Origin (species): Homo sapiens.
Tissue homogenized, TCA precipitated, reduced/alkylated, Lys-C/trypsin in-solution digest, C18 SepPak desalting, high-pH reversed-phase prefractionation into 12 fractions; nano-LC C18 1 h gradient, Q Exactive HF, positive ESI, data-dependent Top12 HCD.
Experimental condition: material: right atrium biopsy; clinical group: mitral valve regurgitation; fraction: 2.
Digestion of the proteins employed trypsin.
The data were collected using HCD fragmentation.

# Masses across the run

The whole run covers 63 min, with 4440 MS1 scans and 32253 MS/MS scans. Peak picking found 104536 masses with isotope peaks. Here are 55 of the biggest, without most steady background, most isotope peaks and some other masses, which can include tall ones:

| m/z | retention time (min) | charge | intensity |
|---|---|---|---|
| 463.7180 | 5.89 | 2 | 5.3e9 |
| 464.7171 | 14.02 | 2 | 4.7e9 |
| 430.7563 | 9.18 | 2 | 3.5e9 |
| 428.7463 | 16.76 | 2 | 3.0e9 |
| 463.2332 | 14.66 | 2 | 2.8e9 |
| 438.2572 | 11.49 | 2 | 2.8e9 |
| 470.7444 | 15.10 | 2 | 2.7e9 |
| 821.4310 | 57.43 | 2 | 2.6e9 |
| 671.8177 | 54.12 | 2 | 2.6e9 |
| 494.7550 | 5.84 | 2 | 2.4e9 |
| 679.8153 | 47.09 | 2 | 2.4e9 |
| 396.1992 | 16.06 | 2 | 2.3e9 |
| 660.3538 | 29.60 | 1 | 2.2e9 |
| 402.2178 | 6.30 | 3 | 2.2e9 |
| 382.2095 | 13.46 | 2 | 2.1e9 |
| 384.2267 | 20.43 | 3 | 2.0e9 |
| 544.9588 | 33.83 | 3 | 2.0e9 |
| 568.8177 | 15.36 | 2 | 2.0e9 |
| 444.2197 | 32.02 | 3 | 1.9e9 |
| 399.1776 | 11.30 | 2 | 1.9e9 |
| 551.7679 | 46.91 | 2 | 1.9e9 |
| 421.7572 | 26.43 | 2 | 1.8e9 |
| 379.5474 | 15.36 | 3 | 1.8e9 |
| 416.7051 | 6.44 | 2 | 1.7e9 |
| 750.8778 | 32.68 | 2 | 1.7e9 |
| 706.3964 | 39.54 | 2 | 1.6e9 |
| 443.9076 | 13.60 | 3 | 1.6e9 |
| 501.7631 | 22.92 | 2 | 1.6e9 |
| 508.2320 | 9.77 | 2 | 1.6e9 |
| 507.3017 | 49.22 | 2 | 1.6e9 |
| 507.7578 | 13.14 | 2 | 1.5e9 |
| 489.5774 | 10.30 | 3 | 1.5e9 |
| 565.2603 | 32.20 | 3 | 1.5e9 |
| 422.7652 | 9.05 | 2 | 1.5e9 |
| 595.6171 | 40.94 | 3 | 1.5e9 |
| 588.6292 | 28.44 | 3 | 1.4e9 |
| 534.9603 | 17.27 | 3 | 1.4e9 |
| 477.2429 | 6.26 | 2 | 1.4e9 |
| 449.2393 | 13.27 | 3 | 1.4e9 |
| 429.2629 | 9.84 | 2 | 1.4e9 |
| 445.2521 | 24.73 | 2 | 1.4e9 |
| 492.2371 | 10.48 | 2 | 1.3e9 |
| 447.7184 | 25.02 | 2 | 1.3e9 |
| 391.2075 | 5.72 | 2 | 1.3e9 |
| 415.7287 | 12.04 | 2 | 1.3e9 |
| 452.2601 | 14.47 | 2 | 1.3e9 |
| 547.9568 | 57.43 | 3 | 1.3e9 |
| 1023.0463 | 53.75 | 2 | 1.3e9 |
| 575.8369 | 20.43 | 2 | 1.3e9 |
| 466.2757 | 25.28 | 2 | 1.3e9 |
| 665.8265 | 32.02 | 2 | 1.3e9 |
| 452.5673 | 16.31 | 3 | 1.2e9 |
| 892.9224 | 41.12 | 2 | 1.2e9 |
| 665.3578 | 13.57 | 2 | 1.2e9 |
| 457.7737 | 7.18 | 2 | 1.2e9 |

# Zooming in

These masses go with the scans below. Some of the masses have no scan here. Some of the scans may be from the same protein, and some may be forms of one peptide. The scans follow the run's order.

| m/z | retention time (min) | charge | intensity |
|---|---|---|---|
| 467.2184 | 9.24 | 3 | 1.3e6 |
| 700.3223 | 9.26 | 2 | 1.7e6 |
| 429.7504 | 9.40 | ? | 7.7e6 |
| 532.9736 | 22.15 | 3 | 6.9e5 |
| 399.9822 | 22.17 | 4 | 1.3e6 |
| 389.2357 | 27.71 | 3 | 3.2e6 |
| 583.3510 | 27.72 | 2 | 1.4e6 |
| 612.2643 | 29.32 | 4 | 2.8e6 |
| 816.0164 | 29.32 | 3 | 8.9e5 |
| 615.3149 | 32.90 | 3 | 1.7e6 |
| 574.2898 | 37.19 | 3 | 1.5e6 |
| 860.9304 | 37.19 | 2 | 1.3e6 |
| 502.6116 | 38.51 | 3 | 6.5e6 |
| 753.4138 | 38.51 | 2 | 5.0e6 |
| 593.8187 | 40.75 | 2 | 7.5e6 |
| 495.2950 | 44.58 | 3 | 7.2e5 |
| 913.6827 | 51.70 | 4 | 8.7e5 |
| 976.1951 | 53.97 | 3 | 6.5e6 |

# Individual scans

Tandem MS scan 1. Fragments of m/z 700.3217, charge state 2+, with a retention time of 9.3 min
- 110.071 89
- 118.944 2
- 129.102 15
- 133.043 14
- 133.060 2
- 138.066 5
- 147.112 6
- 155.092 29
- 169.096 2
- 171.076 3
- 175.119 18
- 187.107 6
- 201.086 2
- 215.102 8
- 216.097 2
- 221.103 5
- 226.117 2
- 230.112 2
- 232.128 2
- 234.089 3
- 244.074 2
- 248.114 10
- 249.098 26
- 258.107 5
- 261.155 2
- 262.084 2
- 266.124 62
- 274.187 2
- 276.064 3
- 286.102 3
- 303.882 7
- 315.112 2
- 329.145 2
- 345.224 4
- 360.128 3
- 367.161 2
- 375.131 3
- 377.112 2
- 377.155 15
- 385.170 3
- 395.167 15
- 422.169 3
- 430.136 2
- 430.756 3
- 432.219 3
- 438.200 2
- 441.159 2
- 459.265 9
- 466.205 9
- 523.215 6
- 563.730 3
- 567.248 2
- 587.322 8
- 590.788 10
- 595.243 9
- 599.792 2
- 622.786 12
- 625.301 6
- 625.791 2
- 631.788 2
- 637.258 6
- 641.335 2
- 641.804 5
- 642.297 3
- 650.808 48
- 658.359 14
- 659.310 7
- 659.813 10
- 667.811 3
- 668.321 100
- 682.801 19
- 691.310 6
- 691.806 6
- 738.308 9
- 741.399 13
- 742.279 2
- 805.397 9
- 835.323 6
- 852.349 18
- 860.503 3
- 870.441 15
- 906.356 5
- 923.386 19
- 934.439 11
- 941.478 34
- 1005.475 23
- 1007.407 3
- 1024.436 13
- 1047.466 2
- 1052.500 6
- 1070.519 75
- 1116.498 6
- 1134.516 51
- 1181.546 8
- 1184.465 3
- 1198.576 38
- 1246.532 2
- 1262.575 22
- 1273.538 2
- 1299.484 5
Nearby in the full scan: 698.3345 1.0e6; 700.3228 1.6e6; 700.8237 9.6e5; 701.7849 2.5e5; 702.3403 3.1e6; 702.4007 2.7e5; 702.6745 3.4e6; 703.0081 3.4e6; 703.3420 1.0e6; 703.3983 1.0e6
Top candidate: HQEAEM[Oxidation]AQNAVR
Chance of being right: 0.99
Source protein: Catenin beta-1 (CTNNB1, P35222)
Ion assignments: {"668.32": "precursor-CH4SO++", "110.07": "imm. H", "1070.52": "y10-CH4SO+", "266.12": "b2+", "1134.52": "y10+", "1198.58": "y11-CH4SO+", "941.48": "y9-CH4SO+", "249.10": "b2-NH3+", "1005.48": "y9+", "1262.58": "y11+", "175.12": "y1+", "870.44": "y8-CH4SO+", "395.17": "b3+", "377.16": "b3-H2O+", "658.36": "y6+", "741.40": "y7-CH4SO+", "622.79": "y11-H2O++", "934.44": "y8+", "248.11": "b2-H2O+", "466.21": "b4+", "805.40": "y7+", "459.27": "y4+", "595.24": "b5+", "587.32": "y5+", "691.81": "precursor-NH3++", "691.31": "precursor-H2O++", "1116.50": "y10-H2O+", "345.22": "y3+", "563.73": "b10++", "631.79": "y11++", "567.25": "a5+", "274.19": "y2+", "599.79": "y11-CH4SO++", "742.28": "b6+", "641.34": "y6-NH3+", "329.15": "internal-QEA"}

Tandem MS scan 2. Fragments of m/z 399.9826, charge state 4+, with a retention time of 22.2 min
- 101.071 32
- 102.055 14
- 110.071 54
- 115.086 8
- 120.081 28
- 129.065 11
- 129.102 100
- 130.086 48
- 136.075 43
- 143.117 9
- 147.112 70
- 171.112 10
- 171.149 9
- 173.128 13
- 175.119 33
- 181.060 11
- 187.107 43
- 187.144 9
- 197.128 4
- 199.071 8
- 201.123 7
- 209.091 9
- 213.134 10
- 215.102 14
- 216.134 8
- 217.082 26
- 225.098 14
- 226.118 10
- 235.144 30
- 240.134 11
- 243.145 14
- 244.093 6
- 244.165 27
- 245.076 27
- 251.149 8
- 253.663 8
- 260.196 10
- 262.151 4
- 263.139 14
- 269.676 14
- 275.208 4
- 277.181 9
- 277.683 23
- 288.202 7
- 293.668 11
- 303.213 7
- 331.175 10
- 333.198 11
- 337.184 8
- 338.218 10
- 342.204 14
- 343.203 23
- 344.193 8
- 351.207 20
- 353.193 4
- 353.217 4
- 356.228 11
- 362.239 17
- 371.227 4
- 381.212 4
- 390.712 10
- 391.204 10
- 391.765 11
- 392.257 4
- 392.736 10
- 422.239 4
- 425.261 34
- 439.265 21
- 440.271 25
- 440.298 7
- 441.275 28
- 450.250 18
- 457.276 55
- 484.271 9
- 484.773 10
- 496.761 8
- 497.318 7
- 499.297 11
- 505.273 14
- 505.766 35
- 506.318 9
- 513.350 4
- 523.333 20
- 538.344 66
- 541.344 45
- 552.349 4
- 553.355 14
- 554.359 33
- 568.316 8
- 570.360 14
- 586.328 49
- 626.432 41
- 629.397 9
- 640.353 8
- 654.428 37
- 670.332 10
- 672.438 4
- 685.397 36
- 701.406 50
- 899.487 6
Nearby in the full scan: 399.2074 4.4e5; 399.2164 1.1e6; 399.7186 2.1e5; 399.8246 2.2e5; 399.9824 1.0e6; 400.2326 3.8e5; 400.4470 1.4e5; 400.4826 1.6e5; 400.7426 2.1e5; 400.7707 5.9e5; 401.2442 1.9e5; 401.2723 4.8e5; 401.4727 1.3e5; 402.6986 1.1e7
Top candidate: NKITLQDVVSHSKK
Chance of being right: 0.99
Source protein: Ras GTPase-activating-like protein IQGAP1 (IQGAP1, P46940)
Ion assignments: {"129.10": "y1-H2O+", "147.11": "y1+", "457.28": "b4+", "110.07": "imm. H", "586.33": "y5+", "130.09": "y1-NH3+", "685.40": "y6+", "505.77": "y9-NH3++", "101.07": "imm. Q", "343.20": "y6++", "439.27": "b4-H2O+", "450.25": "y8++", "362.24": "y3+", "570.36": "b5+", "243.15": "b2+", "505.27": "y9-H2O++", "499.30": "y4+", "293.67": "y5++", "356.23": "b3+", "226.12": "b2-NH3+", "338.22": "b3-H2O+", "392.74": "y7++", "484.27": "b13+++", "568.32": "y5-H2O+", "899.49": "y8+", "552.35": "b5-H2O+", "353.19": "internal-HSK", "275.21": "y2+"}

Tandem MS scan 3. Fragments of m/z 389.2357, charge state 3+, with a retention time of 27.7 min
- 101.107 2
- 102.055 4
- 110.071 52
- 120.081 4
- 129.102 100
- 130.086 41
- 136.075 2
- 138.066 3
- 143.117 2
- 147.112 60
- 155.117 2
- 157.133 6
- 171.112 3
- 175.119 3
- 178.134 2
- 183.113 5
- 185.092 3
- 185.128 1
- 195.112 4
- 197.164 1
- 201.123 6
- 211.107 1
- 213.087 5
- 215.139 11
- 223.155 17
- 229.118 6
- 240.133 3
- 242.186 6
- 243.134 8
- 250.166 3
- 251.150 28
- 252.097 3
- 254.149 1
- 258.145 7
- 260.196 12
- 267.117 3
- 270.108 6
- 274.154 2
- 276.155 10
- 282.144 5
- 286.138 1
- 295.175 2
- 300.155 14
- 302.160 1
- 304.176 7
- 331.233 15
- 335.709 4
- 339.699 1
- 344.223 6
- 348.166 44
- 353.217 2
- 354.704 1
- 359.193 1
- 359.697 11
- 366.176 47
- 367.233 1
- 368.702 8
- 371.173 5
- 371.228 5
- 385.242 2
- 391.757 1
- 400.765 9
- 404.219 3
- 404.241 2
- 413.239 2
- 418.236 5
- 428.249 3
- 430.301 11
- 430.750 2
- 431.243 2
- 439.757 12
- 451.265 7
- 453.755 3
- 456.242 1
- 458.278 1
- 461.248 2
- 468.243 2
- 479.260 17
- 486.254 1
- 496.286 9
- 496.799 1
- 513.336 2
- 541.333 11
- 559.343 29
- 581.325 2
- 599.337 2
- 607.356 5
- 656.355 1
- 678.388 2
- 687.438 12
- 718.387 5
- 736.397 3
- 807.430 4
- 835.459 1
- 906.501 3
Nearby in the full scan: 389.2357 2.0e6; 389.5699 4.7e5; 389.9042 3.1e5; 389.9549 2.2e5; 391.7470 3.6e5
Top candidate: HLDLKEVAIK
Chance of being right: 0.99
Source protein: Atlastin-2 (ATL2, Q8NHH9)
Ion assignments: {"129.10": "y1-H2O+", "147.11": "y1+", "110.07": "imm. H", "366.18": "b3+", "348.17": "b3-H2O+", "130.09": "y1-NH3+", "559.34": "y5+", "251.15": "b2+", "479.26": "b4+", "223.16": "a2+", "331.23": "y3+", "300.16": "internal-EVA", "260.20": "y2+", "687.44": "y6+", "541.33": "y5-H2O+", "430.30": "y4+", "359.70": "b6-H2O++", "400.77": "y7++", "368.70": "b6++", "451.27": "a4+", "258.15": "internal-KE", "157.13": "internal-AI-CO", "344.22": "y6++", "229.12": "internal-LD", "201.12": "internal-LD-CO", "242.19": "y2-H2O+", "371.23": "internal-LKE", "418.24": "b7++", "282.14": "internal-EVA-H2O", "718.39": "b6-H2O+", "607.36": "b5+", "335.71": "y6-NH3++", "102.06": "imm. E", "453.76": "b8++", "736.40": "b6+", "240.13": "b4++", "428.25": "internal-KEVA", "906.50": "b8+", "171.11": "internal-VA", "413.24": "internal-EVAI", "101.11": "imm. K", "353.22": "internal-LKE-H2O", "461.25": "b4-H2O+", "295.18": "b5-H2O++", "143.12": "internal-VA-CO", "486.25": "internal-DLKE", "391.76": "y7-H2O++", "835.46": "b7+", "458.28": "y8++", "185.13": "internal-AI"}

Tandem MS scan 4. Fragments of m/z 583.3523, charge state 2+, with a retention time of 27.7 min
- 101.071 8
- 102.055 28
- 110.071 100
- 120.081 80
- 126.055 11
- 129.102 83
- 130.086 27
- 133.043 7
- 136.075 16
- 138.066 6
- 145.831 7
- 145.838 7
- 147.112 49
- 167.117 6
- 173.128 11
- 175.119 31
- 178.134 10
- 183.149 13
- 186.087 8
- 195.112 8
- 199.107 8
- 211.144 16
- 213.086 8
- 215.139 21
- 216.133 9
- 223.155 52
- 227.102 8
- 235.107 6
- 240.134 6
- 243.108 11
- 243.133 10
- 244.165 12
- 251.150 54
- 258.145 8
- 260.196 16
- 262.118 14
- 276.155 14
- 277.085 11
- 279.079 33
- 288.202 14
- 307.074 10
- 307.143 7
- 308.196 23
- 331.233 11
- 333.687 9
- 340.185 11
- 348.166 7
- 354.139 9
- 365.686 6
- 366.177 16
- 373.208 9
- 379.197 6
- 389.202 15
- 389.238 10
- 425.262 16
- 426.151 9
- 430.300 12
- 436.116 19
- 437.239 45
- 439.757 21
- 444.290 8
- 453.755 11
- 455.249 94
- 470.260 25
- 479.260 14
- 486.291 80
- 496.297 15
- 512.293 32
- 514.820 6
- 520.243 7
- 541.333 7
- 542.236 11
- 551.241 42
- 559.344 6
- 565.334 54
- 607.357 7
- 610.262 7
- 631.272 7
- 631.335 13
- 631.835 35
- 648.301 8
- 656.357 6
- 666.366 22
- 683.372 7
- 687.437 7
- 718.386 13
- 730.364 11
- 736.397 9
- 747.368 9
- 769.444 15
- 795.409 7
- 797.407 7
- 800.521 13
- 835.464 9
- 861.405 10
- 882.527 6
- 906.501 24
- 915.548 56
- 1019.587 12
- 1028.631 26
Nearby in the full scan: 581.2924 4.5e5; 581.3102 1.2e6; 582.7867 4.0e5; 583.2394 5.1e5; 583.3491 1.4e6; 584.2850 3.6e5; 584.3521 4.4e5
Same neutral mass as scan 3, in a different charge state and at about the same time. Shared peaks include that scan's b8+, b8++, y1+, y2+, y3+, y4+, y5+ and y6+.
Top candidate: HLDLKEVAIK
Chance of being right: 0.99
Source protein: Atlastin-2 (ATL2, Q8NHH9)
Ion assignments: {"110.07": "imm. H", "129.10": "y1-H2O+", "915.55": "y8+", "251.15": "b2+", "223.16": "a2+", "147.11": "y1+", "102.06": "imm. E", "130.09": "y1-NH3+", "1028.63": "y9+", "906.50": "b8+", "260.20": "y2+", "366.18": "b3+", "479.26": "b4+", "718.39": "b6-H2O+", "800.52": "y7+", "1019.59": "b9+", "430.30": "y4+", "331.23": "y3+", "453.76": "b8++", "835.46": "b7+", "736.40": "b6+", "348.17": "b3-H2O+", "687.44": "y6+", "607.36": "b5+", "541.33": "y5-H2O+", "559.34": "y5+", "514.82": "y9++"}

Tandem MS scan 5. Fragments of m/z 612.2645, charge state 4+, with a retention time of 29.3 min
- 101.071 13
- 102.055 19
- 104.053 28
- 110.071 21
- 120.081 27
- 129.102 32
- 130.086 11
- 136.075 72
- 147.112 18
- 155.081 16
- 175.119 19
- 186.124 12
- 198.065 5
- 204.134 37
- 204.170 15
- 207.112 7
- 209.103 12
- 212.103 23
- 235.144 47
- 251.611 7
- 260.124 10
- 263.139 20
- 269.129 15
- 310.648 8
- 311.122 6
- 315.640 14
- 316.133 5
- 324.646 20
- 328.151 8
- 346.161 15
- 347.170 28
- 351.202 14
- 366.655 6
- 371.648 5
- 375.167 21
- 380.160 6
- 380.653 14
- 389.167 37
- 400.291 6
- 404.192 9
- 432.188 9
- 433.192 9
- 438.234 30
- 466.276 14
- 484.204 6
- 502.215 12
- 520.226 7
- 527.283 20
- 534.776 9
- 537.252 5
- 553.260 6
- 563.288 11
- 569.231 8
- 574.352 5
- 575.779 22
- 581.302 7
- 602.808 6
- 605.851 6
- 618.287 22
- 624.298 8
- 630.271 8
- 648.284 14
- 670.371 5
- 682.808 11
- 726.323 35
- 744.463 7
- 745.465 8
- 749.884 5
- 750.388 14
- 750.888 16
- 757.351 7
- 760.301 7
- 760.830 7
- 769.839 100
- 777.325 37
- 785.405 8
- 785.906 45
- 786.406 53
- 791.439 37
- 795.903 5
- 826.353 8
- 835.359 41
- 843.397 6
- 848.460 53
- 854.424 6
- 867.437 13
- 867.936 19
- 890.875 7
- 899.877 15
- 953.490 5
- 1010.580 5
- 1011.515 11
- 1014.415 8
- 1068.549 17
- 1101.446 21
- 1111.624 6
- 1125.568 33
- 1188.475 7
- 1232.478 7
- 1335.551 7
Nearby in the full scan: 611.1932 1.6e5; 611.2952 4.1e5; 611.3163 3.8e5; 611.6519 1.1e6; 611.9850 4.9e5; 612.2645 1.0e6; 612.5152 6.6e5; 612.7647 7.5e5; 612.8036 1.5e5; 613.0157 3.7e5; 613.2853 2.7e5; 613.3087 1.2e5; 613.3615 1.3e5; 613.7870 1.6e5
Top candidate: AHHSSQEMSSEYREYADSFGK
Chance of being right: 0.99
Source protein: Ethanolamine-phosphate cytidylyltransferase (PCYT2, Q99447)
Ion assignments: {"769.84": "y13++", "136.08": "imm. Y", "835.36": "y14++", "777.33": "b7+", "389.17": "b7++", "204.13": "y2+", "726.32": "y12++", "129.10": "y1-H2O+", "438.23": "y4+", "104.05": "imm. M", "120.08": "imm. F", "618.29": "y10++", "110.07": "imm. H", "324.65": "b6++", "102.06": "imm. E", "147.11": "y1+", "899.88": "y15++", "346.16": "b3+", "351.20": "y3+", "315.64": "b6-H2O++", "648.28": "b6+", "380.65": "b7-NH3++", "101.07": "imm. Q", "502.22": "b5-H2O+", "186.12": "y2-H2O+", "209.10": "b2+", "130.09": "y1-NH3+", "682.81": "y11++", "433.19": "b4+", "624.30": "y6+", "826.35": "y14-H2O++", "630.27": "b6-H2O+", "328.15": "b3-H2O+", "760.83": "y13-H2O++", "520.23": "b5+", "890.88": "y15-H2O++", "760.30": "b7-NH3+", "251.61": "b5-H2O++", "553.26": "y5+", "380.16": "b7-H2O++", "316.13": "b6-NH3++"}

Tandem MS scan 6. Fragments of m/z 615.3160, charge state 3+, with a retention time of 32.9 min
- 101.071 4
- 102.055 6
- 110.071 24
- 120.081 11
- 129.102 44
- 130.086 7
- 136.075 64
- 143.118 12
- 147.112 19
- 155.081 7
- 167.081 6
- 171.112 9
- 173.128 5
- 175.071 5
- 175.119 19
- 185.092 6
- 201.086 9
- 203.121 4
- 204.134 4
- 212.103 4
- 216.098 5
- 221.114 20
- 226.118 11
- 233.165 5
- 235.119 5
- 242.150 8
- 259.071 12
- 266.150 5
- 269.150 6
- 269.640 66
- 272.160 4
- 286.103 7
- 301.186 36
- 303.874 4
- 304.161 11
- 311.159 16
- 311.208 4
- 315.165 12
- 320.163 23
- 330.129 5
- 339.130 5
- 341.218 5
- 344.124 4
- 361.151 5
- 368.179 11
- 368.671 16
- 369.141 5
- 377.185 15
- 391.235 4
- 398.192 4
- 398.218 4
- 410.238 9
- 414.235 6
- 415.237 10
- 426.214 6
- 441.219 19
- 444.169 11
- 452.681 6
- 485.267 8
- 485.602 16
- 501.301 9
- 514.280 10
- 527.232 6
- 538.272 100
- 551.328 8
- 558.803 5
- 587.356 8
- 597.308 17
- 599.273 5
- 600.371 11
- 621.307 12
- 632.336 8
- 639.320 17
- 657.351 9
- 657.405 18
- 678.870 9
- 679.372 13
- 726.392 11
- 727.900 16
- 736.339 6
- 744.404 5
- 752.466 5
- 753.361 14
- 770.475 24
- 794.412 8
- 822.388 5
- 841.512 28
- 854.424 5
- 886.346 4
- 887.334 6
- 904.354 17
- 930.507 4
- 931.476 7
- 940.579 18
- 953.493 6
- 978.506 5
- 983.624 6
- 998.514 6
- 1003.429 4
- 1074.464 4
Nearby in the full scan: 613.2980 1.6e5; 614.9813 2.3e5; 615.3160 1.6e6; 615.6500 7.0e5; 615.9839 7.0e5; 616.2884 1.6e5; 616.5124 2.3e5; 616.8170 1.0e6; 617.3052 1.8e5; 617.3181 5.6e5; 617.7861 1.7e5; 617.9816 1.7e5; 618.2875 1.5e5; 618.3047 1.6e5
Top candidate: KTTGLVGLAVC[Trioxidation]NTPHER
Chance of being right: 0.90
Source protein: NADH dehydrogenase [ubiquinone] 1 alpha subcomplex subunit 5 (NDUFA5, Q16718)
Ion assignments: {"538.27": "y4+", "269.64": "y4++", "841.51": "b9+", "770.48": "b8+", "110.07": "imm. H", "320.16": "y5++", "221.11": "y3++", "175.12": "y1+", "441.22": "y3+", "940.58": "b10+", "639.32": "y5+", "904.35": "y7+", "368.67": "y6-NH3++", "311.16": "y5-H2O++", "377.19": "y6++", "753.36": "y6+", "143.12": "internal-GL-CO", "621.31": "y5-H2O+", "368.18": "y6-H2O++", "304.16": "y2+", "600.37": "b6+", "444.17": "y7-NH3++", "501.30": "b5+", "171.11": "internal-GL", "242.15": "b5-H2O++", "452.68": "y7++", "102.06": "imm. E", "887.33": "y7-NH3+", "736.34": "y6-NH3+", "235.12": "internal-PH", "341.22": "internal-VGLA", "752.47": "b8-H2O+", "216.10": "internal-NT", "1074.46": "y9+", "272.16": "internal-TGL", "886.35": "y7-H2O+", "1003.43": "y8+"}

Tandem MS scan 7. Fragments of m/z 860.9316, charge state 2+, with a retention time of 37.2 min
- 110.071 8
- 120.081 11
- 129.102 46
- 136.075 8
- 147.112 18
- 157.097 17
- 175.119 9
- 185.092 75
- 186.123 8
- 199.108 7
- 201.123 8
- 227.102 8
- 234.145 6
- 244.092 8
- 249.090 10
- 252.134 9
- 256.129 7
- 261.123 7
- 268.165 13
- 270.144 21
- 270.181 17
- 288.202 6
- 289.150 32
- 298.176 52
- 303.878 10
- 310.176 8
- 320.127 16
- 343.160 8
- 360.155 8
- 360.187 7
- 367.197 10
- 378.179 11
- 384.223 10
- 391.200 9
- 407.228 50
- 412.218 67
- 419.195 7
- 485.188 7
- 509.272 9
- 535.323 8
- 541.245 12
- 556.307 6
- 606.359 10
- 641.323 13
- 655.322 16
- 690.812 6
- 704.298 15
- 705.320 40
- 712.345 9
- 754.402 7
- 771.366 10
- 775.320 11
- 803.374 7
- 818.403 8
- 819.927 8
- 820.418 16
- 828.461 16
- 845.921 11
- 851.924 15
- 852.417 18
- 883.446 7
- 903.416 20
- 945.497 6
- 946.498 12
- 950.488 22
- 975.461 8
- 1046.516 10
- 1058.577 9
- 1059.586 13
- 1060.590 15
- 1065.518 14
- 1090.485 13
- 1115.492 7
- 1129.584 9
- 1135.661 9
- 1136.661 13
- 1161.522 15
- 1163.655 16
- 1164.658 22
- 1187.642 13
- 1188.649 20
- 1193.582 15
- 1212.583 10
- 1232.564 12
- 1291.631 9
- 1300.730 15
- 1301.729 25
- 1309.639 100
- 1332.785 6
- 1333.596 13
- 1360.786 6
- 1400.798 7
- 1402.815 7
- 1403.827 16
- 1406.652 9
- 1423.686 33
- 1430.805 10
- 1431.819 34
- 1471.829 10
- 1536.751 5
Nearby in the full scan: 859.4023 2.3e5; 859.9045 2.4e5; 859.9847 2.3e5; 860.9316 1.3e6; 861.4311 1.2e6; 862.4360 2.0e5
Top candidate: QDVGKFVELPGAEM[Oxidation]GK
Chance of being right: 0.90
Source protein: Bifunctional glutamate/proline--tRNA ligase (EPRS1, P07814)
Ion assignments: {"129.10": "y1-H2O+", "705.32": "y7+", "852.42": "precursor-NH3++", "147.11": "y1+", "851.92": "precursor-H2O++", "1193.58": "y11+", "641.32": "y7-CH4SO+", "120.08": "imm. F", "1046.52": "y10+", "1129.58": "y11-CH4SO+", "818.40": "y8+", "244.09": "b2+", "186.12": "y2-H2O+", "343.16": "b3+", "754.40": "y8-CH4SO+", "883.45": "y9-CH4SO+"}
Probable second peptide in the scan: TM[Oxidation]AVLQIEAEKAELR, charge 2, m/z 859.46; its peaks: y1+ 175.12, b2+ 249.09, y2+ 288.20, b3+ 320.13, b4+ 419.20, y8+ 945.50, y9+ 1058.58

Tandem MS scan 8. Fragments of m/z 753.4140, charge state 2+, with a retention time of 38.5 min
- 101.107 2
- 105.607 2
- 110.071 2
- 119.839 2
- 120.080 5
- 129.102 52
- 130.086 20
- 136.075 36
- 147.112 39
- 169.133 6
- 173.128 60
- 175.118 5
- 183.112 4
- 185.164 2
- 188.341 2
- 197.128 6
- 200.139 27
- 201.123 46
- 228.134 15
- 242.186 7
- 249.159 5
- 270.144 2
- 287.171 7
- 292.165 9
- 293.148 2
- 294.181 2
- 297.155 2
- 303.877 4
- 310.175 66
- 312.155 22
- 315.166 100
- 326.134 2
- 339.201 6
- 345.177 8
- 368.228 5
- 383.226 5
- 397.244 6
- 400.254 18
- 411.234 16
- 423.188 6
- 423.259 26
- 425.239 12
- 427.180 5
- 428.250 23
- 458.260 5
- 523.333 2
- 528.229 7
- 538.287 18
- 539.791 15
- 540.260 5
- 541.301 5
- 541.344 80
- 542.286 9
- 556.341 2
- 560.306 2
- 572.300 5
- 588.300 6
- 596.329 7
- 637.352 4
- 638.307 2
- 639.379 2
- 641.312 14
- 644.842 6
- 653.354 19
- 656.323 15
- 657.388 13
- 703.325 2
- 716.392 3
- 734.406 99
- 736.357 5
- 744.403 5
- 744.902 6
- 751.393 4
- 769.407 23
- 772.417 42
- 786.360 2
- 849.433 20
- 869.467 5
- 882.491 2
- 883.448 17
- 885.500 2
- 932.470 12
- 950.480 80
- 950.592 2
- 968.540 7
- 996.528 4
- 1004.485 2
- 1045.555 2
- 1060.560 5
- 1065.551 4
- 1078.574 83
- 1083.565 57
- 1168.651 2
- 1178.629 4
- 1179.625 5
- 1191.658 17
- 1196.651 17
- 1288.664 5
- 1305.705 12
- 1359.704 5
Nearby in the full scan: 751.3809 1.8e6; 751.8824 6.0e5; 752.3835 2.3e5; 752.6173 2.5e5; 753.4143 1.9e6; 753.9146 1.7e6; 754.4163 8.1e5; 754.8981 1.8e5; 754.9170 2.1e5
Top candidate: SLNIKTDPVDIYK
Chance of being right: 0.99
Source protein: Ras GTPase-activating-like protein IQGAP1 (IQGAP1, P46940)
Ion assignments: {"315.17": "b3+", "734.41": "y6+", "1078.57": "y9+", "950.48": "y8+", "310.18": "y2+", "173.13": "a2+", "1083.57": "b10+", "129.10": "y1-H2O+", "201.12": "b2+", "772.42": "b7+", "147.11": "y1+", "136.08": "imm. Y", "200.14": "internal-LN-CO", "423.26": "y3+", "428.25": "b4+", "312.16": "internal-DPV", "849.43": "y7+", "130.09": "y1-NH3+", "653.35": "y11++", "538.29": "y4+", "400.25": "a4+", "1196.65": "b11+", "1191.66": "y10+", "228.13": "internal-LN", "539.79": "y9++", "657.39": "b6+", "932.47": "y8-H2O+", "1305.71": "y11+", "425.24": "internal-PVDI", "292.17": "y2-H2O+", "542.29": "b10++", "345.18": "internal-KTD", "242.19": "internal-IK", "596.33": "y10++", "968.54": "b9+", "287.17": "a3+", "744.90": "precursor-NH3++", "644.84": "y11-NH3++", "197.13": "internal-PV", "169.13": "internal-PV-CO", "588.30": "internal-PVDIY", "458.26": "internal-IKTD", "1179.63": "b11-NH3+", "1359.70": "b12+", "744.40": "precursor-H2O++", "427.18": "internal-DPVD", "1060.56": "y9-H2O+", "869.47": "b8+", "1288.66": "y11-NH3+", "1065.55": "b10-H2O+", "1178.63": "b11-H2O+", "183.11": "b2-H2O+", "637.35": "y5+", "716.39": "y6-H2O+", "293.15": "y2-NH3+", "1168.65": "a11+", "297.16": "b3-H2O+", "556.34": "b5+", "639.38": "b6-H2O+", "101.11": "imm. K"}

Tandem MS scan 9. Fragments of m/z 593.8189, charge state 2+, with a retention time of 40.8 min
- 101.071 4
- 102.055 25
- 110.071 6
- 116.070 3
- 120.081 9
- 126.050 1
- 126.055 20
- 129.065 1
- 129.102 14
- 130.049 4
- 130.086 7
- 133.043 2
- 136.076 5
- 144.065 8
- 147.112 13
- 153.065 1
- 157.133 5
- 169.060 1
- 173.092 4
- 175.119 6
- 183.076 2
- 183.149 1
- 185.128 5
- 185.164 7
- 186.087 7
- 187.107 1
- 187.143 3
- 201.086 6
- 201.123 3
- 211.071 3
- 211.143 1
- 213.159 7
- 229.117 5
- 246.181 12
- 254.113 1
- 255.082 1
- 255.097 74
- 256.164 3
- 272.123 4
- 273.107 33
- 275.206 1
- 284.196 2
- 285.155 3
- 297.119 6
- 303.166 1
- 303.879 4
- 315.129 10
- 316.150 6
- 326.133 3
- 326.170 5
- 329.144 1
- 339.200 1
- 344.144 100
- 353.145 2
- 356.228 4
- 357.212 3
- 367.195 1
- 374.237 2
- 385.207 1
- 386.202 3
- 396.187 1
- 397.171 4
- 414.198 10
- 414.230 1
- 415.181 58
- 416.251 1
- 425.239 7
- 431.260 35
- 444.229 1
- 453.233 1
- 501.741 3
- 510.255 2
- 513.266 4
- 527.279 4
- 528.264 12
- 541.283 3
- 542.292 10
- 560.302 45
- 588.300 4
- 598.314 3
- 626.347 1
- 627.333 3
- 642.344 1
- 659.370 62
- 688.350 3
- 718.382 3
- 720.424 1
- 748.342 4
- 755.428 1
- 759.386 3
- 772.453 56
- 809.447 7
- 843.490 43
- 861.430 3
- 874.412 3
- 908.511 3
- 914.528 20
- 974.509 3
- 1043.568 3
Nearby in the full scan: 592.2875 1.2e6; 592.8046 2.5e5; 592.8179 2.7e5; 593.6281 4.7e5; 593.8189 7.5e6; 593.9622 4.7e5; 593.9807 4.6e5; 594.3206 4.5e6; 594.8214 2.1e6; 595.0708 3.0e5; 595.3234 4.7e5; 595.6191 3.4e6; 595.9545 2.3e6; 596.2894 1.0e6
Top candidate: [Acetyl]-TEAALVEGQVK
Chance of being right: 0.99
Source protein: Protein Dok-7 (DOK7, Q18PE1)
Ion assignments: {"344.14": "b3+", "255.10": "b2-H2O+", "659.37": "y6+", "415.18": "b4+", "772.45": "y7+", "560.30": "y5+", "843.49": "y8+", "431.26": "y4+", "273.11": "b2+", "102.06": "imm. E", "914.53": "y9+", "129.10": "y1-H2O+", "147.11": "y1+", "528.26": "b5+", "246.18": "y2+", "315.13": "internal-EGQ", "414.20": "internal-VEGQ", "542.29": "y5-H2O+", "144.07": "b1+", "186.09": "internal-GQ", "213.16": "internal-LV", "185.16": "internal-LV-CO", "130.09": "y1-NH3+", "316.15": "a3+", "297.12": "internal-EGQ-H2O", "201.09": "internal-EA", "157.13": "internal-AL-CO", "185.13": "internal-AL", "229.12": "internal-VE", "397.17": "b4-H2O+", "173.09": "internal-EA-CO", "272.12": "internal-EAA", "356.23": "y3-H2O+", "101.07": "imm. Q", "357.21": "y3-NH3+", "326.13": "b3-H2O+", "116.07": "a1+", "256.16": "internal-AAL", "627.33": "b6+", "1043.57": "y10+", "285.16": "internal-GQV", "201.12": "internal-VE-CO", "374.24": "y3+", "183.08": "internal-EA-H2O", "284.20": "internal-ALV", "510.26": "b5-H2O+", "642.34": "y6-NH3+", "254.11": "internal-EAA-H2O", "385.21": "internal-EAAL", "414.23": "y4-NH3+", "755.43": "y7-NH3+"}

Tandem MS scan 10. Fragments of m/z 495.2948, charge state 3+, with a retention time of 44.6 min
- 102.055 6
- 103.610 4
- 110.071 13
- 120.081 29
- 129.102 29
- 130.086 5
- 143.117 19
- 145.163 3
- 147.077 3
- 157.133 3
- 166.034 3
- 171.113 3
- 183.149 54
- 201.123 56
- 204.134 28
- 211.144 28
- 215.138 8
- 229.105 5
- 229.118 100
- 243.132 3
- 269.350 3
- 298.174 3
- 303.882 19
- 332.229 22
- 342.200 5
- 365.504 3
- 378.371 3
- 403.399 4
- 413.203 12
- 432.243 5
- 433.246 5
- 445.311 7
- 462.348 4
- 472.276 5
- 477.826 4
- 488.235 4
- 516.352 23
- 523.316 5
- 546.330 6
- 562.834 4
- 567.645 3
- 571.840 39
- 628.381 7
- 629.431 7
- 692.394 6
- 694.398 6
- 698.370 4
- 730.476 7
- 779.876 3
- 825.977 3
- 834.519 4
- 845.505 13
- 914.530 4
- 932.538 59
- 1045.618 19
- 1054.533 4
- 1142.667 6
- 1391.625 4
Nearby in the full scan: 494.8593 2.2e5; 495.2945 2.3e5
Top candidate: VELPLSDTLAIKGK
Chance of being right: 0.99
Source protein: ATP-binding cassette sub-family D member 2 (ABCD2, Q9UBJ2)
Ion assignments: {"229.12": "b2+", "932.54": "y9+", "201.12": "a2+", "183.15": "internal-LP-CO", "571.84": "y11++", "129.10": "y1-H2O+", "211.14": "internal-LP", "204.13": "y2+", "516.35": "y5+", "332.23": "y3+", "1045.62": "y10+", "845.51": "y8+", "413.20": "internal-PLSD", "215.14": "internal-TL", "445.31": "y4+", "629.43": "y6+", "730.48": "y7+", "628.38": "y12++", "1142.67": "y11+", "102.06": "imm. E", "523.32": "y10++", "342.20": "b3+", "130.09": "y1-NH3+", "562.83": "y11-H2O++", "914.53": "y9-H2O+", "243.13": "internal-EL", "298.17": "internal-PLS"}

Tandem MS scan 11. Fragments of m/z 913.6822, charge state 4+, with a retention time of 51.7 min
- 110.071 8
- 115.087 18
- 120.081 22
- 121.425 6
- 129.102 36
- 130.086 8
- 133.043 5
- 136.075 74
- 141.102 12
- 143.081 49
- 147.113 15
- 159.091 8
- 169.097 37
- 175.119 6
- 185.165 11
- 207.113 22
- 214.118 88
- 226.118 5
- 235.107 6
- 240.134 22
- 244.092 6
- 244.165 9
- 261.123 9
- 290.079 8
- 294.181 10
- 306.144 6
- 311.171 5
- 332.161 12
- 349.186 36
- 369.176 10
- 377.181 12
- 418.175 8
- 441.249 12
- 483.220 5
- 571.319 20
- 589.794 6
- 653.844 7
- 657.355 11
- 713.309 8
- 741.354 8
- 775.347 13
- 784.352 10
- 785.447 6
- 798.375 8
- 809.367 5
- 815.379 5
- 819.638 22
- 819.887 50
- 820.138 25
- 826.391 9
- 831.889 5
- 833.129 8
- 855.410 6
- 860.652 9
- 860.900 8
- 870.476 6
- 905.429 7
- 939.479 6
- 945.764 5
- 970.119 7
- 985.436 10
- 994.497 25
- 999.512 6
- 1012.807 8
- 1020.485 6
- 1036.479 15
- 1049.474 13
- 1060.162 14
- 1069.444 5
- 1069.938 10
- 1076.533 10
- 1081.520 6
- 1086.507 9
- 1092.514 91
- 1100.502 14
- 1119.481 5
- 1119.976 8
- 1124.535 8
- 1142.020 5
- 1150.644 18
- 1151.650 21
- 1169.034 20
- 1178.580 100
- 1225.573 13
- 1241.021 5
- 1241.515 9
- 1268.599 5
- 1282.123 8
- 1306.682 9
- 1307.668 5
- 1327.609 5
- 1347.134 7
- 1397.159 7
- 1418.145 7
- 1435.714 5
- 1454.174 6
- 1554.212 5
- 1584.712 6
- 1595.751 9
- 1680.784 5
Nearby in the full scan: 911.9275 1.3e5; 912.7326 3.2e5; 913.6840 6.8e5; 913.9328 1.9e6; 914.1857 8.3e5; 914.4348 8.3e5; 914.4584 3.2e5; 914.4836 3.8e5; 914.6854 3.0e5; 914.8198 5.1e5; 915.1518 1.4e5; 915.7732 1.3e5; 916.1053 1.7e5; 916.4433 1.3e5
Top candidate: AAAYPAAENTEILHC[Carbamidomethyl]TETIC[Carbamidomethyl]EKPSPGVNADFFK
Chance of being right: 0.99
Source protein: ATP-binding cassette sub-family D member 2 (ABCD2, Q9UBJ2)
Ion assignments: {"1178.58": "y11+", "1092.51": "y29+++", "214.12": "b3+", "136.08": "imm. Y", "143.08": "b2+", "169.10": "internal-PA", "349.19": "a4+", "129.10": "y1-H2O+", "994.50": "y9+", "240.13": "internal-PAA", "120.08": "imm. F", "207.11": "internal-AY-CO", "1169.03": "y20++", "115.09": "a2+", "147.11": "y1+", "1036.48": "y27+++", "1060.16": "y28+++", "1100.50": "y19++", "1225.57": "y21++", "141.10": "internal-PA-CO", "441.25": "y3+", "377.18": "b4+", "332.16": "internal-AYP", "294.18": "y2+", "369.18": "internal-PAAE", "1595.75": "y14+", "1306.68": "y12+", "261.12": "internal-YP", "110.07": "imm. H", "1012.81": "y26+++", "798.38": "y14++", "741.35": "y6+", "418.18": "internal-C[Carbamidomethyl]EK", "1282.12": "y22++", "290.08": "internal-C[Carbamidomethyl]E", "130.09": "y1-NH3+", "653.84": "y12++", "1397.16": "y24++", "244.09": "internal-EN", "1454.17": "y25++", "1020.49": "y18++", "306.14": "internal-AAY", "1081.52": "y10+", "235.11": "internal-AY", "589.79": "y11++", "1435.71": "y13+", "1554.21": "y27++", "483.22": "internal-PAAEN", "133.04": "imm. C(cam)"}

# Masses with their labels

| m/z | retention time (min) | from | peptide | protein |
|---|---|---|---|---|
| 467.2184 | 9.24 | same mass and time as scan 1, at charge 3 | HQEAEM[Oxidation]AQNAVR | CTNNB1 |
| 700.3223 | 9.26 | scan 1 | HQEAEM[Oxidation]AQNAVR | CTNNB1 |
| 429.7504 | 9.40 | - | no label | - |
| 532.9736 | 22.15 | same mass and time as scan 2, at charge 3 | NKITLQDVVSHSKK | IQGAP1 |
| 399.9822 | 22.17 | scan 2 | NKITLQDVVSHSKK | IQGAP1 |
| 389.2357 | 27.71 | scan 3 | HLDLKEVAIK | ATL2 |
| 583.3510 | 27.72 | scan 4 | HLDLKEVAIK | ATL2 |
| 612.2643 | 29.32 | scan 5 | AHHSSQEMSSEYREYADSFGK | PCYT2 |
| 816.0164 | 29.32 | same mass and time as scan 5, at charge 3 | AHHSSQEMSSEYREYADSFGK | PCYT2 |
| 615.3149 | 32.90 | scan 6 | KTTGLVGLAVC[Trioxidation]NTPHER | NDUFA5 |
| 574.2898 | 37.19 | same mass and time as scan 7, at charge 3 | QDVGKFVELPGAEM[Oxidation]GK | EPRS1 |
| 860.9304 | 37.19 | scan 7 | QDVGKFVELPGAEM[Oxidation]GK | EPRS1 |
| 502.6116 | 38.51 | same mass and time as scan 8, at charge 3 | SLNIKTDPVDIYK | IQGAP1 |
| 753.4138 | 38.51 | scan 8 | SLNIKTDPVDIYK | IQGAP1 |
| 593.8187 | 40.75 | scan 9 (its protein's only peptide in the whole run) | [Acetyl]-TEAALVEGQVK | DOK7 (rests on one peptide) |
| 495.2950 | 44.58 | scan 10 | VELPLSDTLAIKGK | ABCD2 |
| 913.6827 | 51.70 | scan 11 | AAAYPAAENTEILHC[Carbamidomethyl]TETIC[Carbamidomethyl]EKPSPGVNADFFK | ABCD2 |
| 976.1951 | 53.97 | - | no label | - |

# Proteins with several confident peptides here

- Scans 2 and 8: 2 peptides of Ras GTPase-activating-like protein IQGAP1 (IQGAP1, P46940). These scans cover residues 923-936 and 1084-1096 of its 1657 residues.
- Scans 10 and 11: 2 peptides of ATP-binding cassette sub-family D member 2 (ABCD2, Q9UBJ2). These scans cover residues 54-86 and 457-470 of its 740 residues.